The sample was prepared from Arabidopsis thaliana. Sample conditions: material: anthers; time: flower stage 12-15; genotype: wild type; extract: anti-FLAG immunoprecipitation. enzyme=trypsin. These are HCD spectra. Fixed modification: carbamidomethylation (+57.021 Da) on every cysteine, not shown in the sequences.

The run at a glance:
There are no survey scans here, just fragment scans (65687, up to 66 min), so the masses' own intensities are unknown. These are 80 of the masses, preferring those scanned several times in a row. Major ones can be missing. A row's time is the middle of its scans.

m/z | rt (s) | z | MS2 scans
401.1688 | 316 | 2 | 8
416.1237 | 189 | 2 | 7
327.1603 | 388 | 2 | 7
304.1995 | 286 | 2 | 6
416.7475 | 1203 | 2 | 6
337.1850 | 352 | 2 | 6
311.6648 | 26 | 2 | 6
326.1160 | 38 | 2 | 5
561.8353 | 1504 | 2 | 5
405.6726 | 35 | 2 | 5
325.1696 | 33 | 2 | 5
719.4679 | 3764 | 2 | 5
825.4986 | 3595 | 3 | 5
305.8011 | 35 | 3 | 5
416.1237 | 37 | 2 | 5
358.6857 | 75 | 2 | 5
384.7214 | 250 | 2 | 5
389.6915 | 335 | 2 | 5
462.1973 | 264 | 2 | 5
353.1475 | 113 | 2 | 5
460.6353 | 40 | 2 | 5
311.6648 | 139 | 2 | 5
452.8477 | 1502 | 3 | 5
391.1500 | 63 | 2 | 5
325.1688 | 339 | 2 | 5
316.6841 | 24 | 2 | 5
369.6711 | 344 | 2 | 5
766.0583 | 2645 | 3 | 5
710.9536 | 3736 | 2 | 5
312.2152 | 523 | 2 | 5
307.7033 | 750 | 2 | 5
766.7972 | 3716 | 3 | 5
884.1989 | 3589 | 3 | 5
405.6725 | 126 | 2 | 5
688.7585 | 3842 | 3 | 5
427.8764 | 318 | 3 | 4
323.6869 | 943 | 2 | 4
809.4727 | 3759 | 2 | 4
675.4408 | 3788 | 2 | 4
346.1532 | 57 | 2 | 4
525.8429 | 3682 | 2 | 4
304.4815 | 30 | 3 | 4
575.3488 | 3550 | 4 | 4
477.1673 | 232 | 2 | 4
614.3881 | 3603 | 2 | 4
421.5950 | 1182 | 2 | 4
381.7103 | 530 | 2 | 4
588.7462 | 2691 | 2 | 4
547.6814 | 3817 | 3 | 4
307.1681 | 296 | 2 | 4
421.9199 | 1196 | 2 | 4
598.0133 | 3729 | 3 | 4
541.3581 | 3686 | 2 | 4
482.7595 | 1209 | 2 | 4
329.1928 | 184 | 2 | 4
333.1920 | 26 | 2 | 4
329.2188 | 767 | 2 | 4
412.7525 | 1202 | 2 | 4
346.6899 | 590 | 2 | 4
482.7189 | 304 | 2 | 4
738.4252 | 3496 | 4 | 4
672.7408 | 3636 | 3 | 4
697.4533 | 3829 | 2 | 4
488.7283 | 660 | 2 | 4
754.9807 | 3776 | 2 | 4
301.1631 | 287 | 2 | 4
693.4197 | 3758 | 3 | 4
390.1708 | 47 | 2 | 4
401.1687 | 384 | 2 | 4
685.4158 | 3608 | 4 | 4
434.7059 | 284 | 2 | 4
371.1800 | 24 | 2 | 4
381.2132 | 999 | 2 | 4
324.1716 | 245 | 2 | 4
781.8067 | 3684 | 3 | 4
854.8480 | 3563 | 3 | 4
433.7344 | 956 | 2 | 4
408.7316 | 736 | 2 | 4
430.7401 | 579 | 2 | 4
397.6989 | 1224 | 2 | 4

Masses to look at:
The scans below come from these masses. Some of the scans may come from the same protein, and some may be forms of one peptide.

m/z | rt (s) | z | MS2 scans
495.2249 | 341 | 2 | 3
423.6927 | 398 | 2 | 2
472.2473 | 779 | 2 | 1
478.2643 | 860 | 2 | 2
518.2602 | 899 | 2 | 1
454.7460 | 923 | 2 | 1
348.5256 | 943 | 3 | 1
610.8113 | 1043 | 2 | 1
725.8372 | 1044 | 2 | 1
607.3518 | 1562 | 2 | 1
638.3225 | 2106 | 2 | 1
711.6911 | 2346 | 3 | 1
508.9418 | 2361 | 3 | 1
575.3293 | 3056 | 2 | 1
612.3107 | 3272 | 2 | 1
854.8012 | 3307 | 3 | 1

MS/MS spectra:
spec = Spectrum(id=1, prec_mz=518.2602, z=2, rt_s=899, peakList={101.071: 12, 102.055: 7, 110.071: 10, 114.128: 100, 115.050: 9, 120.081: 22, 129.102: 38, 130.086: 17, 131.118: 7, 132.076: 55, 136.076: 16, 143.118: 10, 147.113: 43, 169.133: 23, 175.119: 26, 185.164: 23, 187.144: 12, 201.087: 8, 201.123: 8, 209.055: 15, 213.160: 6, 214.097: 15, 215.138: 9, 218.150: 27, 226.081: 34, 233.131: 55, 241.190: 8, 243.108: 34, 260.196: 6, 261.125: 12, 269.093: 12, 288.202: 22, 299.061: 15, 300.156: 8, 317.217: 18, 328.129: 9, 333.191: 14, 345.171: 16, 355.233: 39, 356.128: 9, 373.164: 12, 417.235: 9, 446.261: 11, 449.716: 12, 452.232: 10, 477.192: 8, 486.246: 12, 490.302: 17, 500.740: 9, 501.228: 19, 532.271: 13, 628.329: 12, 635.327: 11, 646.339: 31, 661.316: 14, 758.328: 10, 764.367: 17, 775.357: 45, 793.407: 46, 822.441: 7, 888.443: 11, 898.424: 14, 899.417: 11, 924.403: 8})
Fragment assignments: y1 +K at 147.113; y2 +A at 218.150; y3 +V at 317.217; y4 +E at 446.261; y6 +EA at 646.339; y7 +F at 793.407; b2 +NQ at 243.108; y1-H2O at 129.102; y1-NH3 at 130.086; y2-NH3 at 201.123; y6-H2O at 628.329; y8-H2O^2 at 452.232; b2-NH3 at 226.081; internal AEV at 300.156; immonium Q at 101.071; immonium E at 102.055; immonium F at 120.081
Best match: NQFEAEVAK (prob. 99%)

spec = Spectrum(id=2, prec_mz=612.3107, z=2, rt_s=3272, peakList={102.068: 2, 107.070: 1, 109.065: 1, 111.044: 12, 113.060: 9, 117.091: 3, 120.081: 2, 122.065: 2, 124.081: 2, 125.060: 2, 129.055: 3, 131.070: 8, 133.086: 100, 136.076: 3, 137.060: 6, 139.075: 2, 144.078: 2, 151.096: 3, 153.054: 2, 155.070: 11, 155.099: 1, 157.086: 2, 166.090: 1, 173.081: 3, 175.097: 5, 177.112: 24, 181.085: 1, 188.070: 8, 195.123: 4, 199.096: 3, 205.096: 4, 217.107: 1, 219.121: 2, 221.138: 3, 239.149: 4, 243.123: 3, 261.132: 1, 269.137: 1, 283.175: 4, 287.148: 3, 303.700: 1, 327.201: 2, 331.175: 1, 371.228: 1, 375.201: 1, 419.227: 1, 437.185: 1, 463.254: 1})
Fragment assignments: y1 +W at 205.096; immonium Y at 136.076
Best match: IGGEILCYIW (prob. 35%)

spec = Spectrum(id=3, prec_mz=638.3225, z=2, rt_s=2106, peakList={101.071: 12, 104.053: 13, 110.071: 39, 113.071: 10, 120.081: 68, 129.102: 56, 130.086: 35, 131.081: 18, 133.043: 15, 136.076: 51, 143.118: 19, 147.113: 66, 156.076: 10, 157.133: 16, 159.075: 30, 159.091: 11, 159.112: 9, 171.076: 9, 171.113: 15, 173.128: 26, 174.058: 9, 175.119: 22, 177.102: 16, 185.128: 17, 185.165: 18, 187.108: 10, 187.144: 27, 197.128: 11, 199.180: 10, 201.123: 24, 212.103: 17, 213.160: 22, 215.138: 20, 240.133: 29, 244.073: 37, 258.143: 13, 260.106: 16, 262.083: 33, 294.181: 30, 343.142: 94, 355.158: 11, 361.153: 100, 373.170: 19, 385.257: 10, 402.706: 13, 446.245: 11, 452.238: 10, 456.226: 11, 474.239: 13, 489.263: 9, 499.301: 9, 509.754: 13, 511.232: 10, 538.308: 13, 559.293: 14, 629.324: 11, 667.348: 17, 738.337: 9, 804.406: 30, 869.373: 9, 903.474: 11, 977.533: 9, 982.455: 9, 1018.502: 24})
Fragment assignments: y1 +K at 147.113; y2 +F at 294.181; y4 +ML at 538.308; y5 +E at 667.348; y6 +H at 804.406; y6^2 at 402.706; y7 +V at 903.474; y7^2 at 452.238; y8 +D at 1018.502; y8^2 at 509.754; y9^2 +V at 559.293; b2 +GT at 159.075; b3 +V at 258.143; b4 +D at 373.170; b7 +VHE at 738.337; b8 +M at 869.373; b9 +L at 982.455; y1-H2O at 129.102; y1-NH3 at 130.086; b3-H2O at 240.133; b4-H2O at 355.158; a2 at 131.081; prec-H2O^2 at 629.324; internal HEML at 511.232; immonium M at 104.053; immonium H at 110.071; immonium F at 120.081
Best match: GTVDVHEMLFK (prob. 99%)

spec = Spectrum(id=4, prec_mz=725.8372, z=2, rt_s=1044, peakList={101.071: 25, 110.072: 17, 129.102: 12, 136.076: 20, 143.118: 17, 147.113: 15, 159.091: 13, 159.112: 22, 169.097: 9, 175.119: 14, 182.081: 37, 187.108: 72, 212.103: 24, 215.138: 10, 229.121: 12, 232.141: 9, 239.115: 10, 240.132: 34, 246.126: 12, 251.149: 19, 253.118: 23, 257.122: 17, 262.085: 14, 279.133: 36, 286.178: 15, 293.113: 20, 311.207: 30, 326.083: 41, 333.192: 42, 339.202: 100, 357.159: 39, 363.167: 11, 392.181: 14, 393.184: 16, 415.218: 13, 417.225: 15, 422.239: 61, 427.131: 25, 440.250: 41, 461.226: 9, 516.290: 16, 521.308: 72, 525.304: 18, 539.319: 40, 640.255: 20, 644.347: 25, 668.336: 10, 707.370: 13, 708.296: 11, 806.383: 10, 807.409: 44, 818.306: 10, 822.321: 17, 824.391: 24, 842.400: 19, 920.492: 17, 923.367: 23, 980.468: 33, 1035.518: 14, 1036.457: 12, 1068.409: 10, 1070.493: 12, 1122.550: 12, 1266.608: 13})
Fragment assignments: y1 +Y at 182.081; y2 +A at 253.118; b2 +IH at 251.149; b6 at 668.336; b8 +SS at 842.400; b10 +PM at 1070.493; y3-H2O at 363.167; b8-H2O at 824.391; b9-H2O^2 at 461.226; immonium Q at 101.071; immonium H at 110.072; immonium Y at 136.076
Best match: IHTTSQSSPMQAY (prob. 90%)

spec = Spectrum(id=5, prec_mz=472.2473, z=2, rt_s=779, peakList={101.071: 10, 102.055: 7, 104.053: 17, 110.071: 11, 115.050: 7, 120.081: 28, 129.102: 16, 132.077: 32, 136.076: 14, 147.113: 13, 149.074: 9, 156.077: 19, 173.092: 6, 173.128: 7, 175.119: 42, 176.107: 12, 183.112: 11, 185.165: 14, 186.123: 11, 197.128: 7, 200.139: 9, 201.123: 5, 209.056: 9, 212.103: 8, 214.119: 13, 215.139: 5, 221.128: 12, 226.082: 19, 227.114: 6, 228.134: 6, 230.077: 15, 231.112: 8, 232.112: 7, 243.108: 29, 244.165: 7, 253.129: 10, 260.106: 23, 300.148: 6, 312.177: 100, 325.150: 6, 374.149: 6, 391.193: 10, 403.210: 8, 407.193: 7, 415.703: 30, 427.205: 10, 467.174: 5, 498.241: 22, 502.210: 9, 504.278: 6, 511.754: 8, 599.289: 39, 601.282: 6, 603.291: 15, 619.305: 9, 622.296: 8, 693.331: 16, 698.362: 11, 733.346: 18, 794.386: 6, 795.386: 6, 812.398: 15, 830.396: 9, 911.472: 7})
Fragment assignments: y1 +R at 175.119; y3 +SE at 391.193; y4 +I at 504.278; y5 +D at 619.305; y6 +N at 733.346; y7 +P at 830.396; y7^2 at 415.703; y7-NH3^2 at 407.193; immonium E at 102.055
Best match: LPNDISER (prob. 99%)
Probable second peptide in the scan: NQMQVNVTADHR, 3+, precursor 471.56. Ions: b2 at 243.108; y2 at 312.177; b3 at 374.149; y3 at 427.205; y4 at 498.241; b4 at 502.210; y5 at 599.289; y6 at 698.362; y7 at 812.398; y8 at 911.472

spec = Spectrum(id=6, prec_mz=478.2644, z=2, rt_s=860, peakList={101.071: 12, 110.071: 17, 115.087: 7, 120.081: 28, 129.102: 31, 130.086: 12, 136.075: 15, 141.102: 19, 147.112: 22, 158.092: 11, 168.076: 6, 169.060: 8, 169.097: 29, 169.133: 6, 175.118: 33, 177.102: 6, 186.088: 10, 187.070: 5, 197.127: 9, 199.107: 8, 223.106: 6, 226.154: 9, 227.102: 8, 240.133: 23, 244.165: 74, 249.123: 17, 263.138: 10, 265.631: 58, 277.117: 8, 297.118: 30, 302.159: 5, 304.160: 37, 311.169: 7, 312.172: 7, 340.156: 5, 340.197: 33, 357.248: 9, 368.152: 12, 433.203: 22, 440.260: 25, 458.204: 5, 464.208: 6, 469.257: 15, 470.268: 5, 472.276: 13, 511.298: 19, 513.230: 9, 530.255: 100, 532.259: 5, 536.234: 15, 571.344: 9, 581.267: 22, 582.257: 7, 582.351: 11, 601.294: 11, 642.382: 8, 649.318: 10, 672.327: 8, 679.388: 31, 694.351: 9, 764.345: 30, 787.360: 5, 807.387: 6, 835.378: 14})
Fragment assignments: y1 +K at 147.112; y2 +P at 244.165; y3 +I at 357.248; y4 +D at 472.276; y5 +V at 571.344; y6 +A at 642.382; b2 +QG at 186.088; y1-H2O at 129.102; y1-NH3 at 130.086; y2-H2O at 226.154; b2-H2O at 168.076; b2-NH3 at 169.060; b3-NH3 at 297.118; b4-NH3 at 368.152; b6-H2O at 581.267; b6-NH3 at 582.257; b7-H2O at 694.351; a1 at 101.071; a2 at 158.092; prec-H2O^2 at 469.257
Best match: QGQAVDIPK (prob. 99%)

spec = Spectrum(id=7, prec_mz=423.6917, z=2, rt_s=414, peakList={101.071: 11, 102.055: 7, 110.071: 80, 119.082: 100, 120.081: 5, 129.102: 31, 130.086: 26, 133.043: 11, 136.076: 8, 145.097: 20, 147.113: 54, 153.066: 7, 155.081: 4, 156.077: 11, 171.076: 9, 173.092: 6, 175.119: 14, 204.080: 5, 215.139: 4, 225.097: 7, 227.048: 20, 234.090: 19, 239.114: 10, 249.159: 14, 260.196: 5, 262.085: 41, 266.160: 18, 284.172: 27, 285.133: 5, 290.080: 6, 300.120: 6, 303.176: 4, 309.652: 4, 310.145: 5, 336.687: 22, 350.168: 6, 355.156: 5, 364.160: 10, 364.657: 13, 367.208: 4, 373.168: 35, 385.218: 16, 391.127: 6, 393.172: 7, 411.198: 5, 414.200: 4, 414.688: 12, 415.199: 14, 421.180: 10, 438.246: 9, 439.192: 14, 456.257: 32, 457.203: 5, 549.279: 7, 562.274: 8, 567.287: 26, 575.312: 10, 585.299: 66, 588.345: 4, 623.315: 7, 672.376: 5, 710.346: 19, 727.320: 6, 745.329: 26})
Fragment assignments: y1 +K at 147.113; y2 +H at 284.172; y3 +T at 385.218; y4 +A at 456.257; y5 +E at 585.299; y6 +C at 745.329; y6^2 at 373.168; b2 +TC at 262.085; b3 +E at 391.127; y1-H2O at 129.102; y1-NH3 at 130.086; y2-H2O at 266.160; y3-H2O at 367.208; y4-H2O at 438.246; y5-H2O at 567.287; y6-H2O at 727.320; y6-H2O^2 at 364.160; y6-NH3^2 at 364.657; a2 at 234.090; prec-H2O^2 at 414.688; internal AT-CO at 145.097; internal AT-H2O at 155.081; internal AT at 173.092; internal TH at 239.114; internal CE at 290.080; internal EATH at 439.192; immonium E at 102.055; immonium H at 110.071; immonium C(cam) at 133.043
Best match: TCEATHK (prob. 99%)

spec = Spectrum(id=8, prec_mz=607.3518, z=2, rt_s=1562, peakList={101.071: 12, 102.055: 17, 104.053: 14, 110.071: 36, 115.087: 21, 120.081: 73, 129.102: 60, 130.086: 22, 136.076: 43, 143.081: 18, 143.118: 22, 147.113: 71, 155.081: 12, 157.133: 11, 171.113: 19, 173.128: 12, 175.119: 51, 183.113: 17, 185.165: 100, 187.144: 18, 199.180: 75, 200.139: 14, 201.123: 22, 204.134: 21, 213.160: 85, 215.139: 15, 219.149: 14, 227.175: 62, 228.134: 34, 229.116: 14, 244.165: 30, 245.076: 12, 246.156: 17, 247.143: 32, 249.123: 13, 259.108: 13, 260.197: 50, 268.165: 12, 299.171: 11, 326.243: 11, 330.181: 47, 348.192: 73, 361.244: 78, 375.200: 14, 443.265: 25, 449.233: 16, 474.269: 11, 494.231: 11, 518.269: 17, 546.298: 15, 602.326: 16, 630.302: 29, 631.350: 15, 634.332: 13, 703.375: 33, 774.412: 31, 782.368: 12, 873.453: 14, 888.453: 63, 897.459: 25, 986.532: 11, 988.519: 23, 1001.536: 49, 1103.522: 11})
Fragment assignments: y1 +R at 175.119; y2 +A at 246.156; y3 +E at 375.200; y4 +V at 474.269; y5 +Q at 602.326; y6 +T at 703.375; y7 +A at 774.412; y8 +N at 888.453; y9 +I at 1001.536; b2 +LV at 213.160; b3 +I at 326.243; a2 at 185.165; internal INA at 299.171; immonium Q at 101.071; immonium E at 102.055
Best match: LVINATQVEAR (prob. 99%)

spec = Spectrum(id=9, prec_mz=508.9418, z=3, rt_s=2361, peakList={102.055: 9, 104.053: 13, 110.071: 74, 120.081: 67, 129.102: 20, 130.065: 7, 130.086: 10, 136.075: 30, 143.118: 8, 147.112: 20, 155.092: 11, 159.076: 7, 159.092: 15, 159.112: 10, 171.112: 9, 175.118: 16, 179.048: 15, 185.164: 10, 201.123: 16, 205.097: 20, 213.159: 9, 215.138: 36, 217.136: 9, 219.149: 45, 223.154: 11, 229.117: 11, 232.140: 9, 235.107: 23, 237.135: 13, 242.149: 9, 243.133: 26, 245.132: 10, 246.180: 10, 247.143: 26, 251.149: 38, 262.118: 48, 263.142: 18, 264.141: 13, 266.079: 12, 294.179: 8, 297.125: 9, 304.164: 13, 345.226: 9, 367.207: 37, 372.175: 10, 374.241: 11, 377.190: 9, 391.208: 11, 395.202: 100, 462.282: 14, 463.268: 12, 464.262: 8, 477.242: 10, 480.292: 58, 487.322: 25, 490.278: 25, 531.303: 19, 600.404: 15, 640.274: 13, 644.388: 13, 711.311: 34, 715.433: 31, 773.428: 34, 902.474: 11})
Fragment assignments: y1 +K at 147.112; y2 +V at 246.180; y3 +Q at 374.241; y4 +I at 487.322; y5 +L at 600.404; y6 +D at 715.433; b2 +LH at 251.149; b5 +EEM at 640.274; b6 +A at 711.311; y1-H2O at 129.102; y1-NH3 at 130.086; a2 at 223.154; immonium E at 102.055; immonium M at 104.053; immonium H at 110.071
Best match: LHEEMAVDLIQVK (prob. 99%)

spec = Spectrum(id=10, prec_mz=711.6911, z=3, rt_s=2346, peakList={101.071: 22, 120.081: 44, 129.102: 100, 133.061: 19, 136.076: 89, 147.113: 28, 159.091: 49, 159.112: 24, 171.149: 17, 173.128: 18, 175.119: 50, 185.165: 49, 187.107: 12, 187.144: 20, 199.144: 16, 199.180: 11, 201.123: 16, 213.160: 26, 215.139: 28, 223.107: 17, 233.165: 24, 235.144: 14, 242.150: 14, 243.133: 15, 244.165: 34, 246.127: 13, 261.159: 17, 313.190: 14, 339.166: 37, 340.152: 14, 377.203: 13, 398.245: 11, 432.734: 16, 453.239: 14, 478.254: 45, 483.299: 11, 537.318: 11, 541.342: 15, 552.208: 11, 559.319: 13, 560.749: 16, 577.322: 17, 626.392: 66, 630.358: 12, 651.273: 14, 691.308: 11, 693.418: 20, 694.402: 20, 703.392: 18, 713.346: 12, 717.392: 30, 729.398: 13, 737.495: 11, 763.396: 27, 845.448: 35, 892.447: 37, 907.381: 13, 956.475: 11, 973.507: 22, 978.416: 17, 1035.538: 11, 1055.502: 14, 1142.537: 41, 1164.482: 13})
Fragment assignments: y1 +K at 147.113; y3 +TE at 377.203; y4 +T at 478.254; y5 +V at 577.322; y6 +W at 763.396; y8 +YE at 1055.502; y9 +S at 1142.537; b2 +VL at 213.160; b7 at 729.398; b8 +Y at 892.447; y1-H2O at 129.102; b9-H2O at 973.507; a2 at 185.165; internal PGSM[+15.9949]Y at 552.208; immonium Y at 136.076; immonium W at 159.091
Best match: VLKPGSM[+15.9949]YVSYEWVTTEK (prob. 99%)

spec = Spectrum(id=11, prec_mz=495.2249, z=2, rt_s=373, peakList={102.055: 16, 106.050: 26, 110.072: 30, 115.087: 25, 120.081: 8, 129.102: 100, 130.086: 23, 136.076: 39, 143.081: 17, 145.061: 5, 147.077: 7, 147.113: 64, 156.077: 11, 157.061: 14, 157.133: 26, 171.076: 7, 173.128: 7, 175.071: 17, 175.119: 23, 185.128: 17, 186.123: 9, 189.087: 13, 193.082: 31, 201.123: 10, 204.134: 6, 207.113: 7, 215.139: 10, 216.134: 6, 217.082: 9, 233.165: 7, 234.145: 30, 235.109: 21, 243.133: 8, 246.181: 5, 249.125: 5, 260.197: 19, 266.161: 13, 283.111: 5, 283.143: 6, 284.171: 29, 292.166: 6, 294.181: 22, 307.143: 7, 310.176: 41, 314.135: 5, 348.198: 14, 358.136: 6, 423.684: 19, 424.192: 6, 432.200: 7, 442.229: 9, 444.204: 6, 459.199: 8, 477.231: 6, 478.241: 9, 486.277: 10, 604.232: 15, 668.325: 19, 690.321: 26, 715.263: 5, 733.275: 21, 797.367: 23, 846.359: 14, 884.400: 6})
Fragment assignments: y1 +K at 147.113; y2 +H at 284.171; y3 +C at 444.204; y4 +C at 604.232; y5 +E at 733.275; y6 +L at 846.359; y6^2 at 423.684; y7^2 +A at 459.199; b2 +AA at 143.081; y1-H2O at 129.102; y1-NH3 at 130.086; y2-H2O at 266.161; y5-H2O at 715.263; y5-H2O^2 at 358.136; a2 at 115.087; immonium E at 102.055; immonium H at 110.072
Best match: AALECCHK via the M+1 peak (prob. 90%)

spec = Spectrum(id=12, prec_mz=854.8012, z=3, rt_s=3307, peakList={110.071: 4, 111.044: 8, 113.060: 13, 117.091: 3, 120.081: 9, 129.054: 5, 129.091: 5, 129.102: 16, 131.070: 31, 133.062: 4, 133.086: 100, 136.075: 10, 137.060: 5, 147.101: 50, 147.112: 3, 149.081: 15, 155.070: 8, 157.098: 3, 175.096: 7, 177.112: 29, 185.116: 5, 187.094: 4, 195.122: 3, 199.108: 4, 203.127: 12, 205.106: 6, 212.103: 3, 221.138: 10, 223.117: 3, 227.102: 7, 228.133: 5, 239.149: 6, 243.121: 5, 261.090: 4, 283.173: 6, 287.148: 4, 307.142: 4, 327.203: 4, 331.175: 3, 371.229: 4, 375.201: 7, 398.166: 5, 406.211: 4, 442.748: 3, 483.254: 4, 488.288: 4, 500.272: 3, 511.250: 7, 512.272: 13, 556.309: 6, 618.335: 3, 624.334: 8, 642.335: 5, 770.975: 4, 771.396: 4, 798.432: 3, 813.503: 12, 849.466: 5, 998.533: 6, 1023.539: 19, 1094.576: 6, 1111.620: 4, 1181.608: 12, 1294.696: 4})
Fragment assignments: y1 +K at 147.112; y2 +C at 307.142; y3 +V at 406.211; y5 +HV at 642.335; y7 +GV at 798.432; y9 +PQ at 1023.539; y9^2 at 512.272; y10 +A at 1094.576; y11 +S at 1181.608; y12 +I at 1294.696; b2 +GV at 157.098; a2 at 129.102; immonium H at 110.071; immonium F at 120.081
Best match: GVPEGNIIFLNLISAPQGVHVVCK via the M+1 peak (prob. 75%); or GVPEGN[+0.9840]IIFLNLISAPQGVHVVCK (prob. 5%); or GVPEGNIIFLN[+0.9840]LISAPQGVHVVCK (prob. 5%)

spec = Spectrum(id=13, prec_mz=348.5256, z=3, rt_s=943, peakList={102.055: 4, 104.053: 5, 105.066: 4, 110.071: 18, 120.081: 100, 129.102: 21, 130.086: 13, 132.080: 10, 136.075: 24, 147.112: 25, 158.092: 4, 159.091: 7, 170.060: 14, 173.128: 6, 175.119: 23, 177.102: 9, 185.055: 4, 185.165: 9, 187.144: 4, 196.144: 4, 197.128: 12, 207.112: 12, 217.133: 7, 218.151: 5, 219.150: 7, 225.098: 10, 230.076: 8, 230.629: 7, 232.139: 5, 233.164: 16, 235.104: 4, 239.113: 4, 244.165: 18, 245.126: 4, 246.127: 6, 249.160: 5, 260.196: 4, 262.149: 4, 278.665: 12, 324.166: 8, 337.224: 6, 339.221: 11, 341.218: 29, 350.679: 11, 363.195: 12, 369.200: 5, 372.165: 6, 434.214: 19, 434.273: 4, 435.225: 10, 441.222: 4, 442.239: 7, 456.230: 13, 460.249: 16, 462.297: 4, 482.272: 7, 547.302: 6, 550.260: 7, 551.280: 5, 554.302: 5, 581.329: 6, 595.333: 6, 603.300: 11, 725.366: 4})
Fragment assignments: y1 +R at 175.119; y2 +S at 262.149; y3 +T at 363.195; y4 +P at 460.249; y4^2 at 230.629; b3 +VSH at 324.166; b8^2 at 435.225; y1-NH3 at 158.092; y2-NH3 at 245.126; y4-H2O at 442.239; internal SHF at 372.165; immonium H at 110.071; immonium F at 120.081
Best match: VSHFLPTSR (prob. 95%)

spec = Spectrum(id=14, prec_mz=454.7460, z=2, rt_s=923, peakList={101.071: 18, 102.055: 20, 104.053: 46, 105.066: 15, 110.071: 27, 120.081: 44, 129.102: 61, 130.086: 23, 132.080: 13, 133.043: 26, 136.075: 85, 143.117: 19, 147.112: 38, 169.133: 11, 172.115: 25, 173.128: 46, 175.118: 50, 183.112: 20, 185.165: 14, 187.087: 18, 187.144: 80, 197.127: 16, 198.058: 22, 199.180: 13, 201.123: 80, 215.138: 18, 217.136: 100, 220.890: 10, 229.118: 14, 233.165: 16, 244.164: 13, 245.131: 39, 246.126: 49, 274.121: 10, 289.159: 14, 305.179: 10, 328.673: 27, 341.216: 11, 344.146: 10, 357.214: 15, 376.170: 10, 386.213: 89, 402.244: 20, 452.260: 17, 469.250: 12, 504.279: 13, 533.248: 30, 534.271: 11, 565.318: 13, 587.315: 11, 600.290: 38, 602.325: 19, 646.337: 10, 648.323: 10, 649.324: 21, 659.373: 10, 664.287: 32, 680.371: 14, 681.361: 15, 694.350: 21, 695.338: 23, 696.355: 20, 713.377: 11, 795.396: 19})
Fragment assignments: y1 +K at 147.112; y7 at 681.361; y8 +N at 795.396; b3 +LNI at 341.216; b4 +Y at 504.279; y1-H2O at 129.102; y1-NH3 at 130.086; immonium Y at 136.075
Best match: LNIYGSGGK (prob. 85%)

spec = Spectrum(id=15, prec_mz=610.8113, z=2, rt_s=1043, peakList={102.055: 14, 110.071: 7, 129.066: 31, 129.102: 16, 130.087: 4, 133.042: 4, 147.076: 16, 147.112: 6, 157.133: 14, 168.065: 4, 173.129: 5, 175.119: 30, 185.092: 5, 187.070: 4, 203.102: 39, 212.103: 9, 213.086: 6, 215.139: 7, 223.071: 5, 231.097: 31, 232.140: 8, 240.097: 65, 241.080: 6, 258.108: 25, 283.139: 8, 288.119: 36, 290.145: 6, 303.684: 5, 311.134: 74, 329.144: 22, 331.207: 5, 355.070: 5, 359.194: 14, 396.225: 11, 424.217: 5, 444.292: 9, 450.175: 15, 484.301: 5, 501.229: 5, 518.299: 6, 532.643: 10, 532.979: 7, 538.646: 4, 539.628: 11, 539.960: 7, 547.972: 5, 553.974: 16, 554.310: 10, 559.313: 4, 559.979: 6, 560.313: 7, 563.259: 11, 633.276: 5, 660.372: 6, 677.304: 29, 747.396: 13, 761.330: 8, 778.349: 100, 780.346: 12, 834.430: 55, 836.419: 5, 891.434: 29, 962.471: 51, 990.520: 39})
Fragment assignments: y1 +R at 175.119; y2 +G at 232.140; y3 +V at 331.207; y4 +I at 444.292; y5 +D at 559.313; y6 +T at 660.372; y7 +S at 747.396; y8 +S at 834.430; y10 +GV at 990.520; b2 +TE at 231.097; b3 +G at 288.119; b2-H2O at 213.086; a2 at 203.102; immonium E at 102.055
Best match: TEGVSSTDIVGR (prob. 99%)
Probable second peptide in the scan: EQAITNLCDR, 2+, precursor 610.29. Ions: b2 at 258.108; y2 at 290.145; b3 at 329.144; y3 at 450.175; y4 at 563.259; y5 at 677.304; y6 at 778.349; y7 at 891.434; y8 at 962.471

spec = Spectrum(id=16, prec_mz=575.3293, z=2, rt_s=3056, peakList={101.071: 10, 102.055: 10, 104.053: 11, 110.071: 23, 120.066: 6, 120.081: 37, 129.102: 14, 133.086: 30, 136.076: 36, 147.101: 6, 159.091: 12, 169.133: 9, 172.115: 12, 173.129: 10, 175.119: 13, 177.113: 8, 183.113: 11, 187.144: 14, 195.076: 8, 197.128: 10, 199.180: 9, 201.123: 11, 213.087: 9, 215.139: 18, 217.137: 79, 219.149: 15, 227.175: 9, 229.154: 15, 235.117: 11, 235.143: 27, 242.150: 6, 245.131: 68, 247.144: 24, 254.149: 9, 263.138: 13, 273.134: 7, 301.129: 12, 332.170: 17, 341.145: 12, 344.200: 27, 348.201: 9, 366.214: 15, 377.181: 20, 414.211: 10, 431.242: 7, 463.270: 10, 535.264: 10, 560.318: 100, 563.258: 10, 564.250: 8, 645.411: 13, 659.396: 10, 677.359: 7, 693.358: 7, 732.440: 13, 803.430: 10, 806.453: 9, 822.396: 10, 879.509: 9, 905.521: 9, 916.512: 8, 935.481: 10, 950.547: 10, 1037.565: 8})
Fragment assignments: nothing assigned
Best match: unidentified

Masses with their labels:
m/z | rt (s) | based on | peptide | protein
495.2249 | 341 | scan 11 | AALECCHK via the M+1 peak | ADH2
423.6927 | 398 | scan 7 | TCEATHK | -
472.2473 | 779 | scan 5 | LPNDISER | UKL4
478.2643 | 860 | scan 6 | QGQAVDIPK | UKL4
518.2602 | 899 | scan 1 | NQFEAEVAK | NRPB11
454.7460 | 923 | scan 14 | LNIYGSGGK | At5g46580
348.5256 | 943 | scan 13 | VSHFLPTSR | PECT1
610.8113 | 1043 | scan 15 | TEGVSSTDIVGR | PECT1
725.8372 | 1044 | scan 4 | IHTTSQSSPMQAY | NRPB11
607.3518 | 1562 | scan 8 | LVINATQVEAR | At5g46580
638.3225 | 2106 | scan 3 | GTVDVHEMLFK | SMT2
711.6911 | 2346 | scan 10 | VLKPGSM[+15.9949]YVSYEWVTTEK | SMT2
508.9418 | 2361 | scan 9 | LHEEMAVDLIQVK | SMT2
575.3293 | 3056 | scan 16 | no label | -
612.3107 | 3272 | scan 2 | IGGEILCYIW (only a guess) | rps8, if the peptide is right
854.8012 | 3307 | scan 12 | GVPEGNIIFLNLISAPQGVHVVCK via the M+1 peak (uncertain) | UKL4

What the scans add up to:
- Scans 1 and 4: 2 peptides of DNA-directed RNA polymerases II, IV and V subunit 11 (NRPB11, Q38859). These scans cover residues 75-87 and 103-111 of its 116 residues.
- Scans 3, 9 and 10: 3 peptides of 24-methylenesterol C-methyltransferase 2 (SMT2, Q39227). These scans cover residues 110-122, 217-234 and 319-329 of its 361 residues.
- Scans 5, 6 and 12: 3 peptides of Uridine kinase-like protein 4 (UKL4, O65583). These scans cover residues 123-131, 374-381 and 407-430 of its 469 residues.
- Scans 8 and 14: 2 peptides of Pentatricopeptide repeat-containing protein At5g46580, chloroplastic (At5g46580, Q9LS25). These scans cover residues 439-447 and 558-568 of its 711 residues.
- Scans 13 and 15: 2 peptides of Ethanolamine-phosphate cytidylyltransferase (PECT1, Q9ZVI9). These scans cover residues 177-188 and 231-239 of its 421 residues.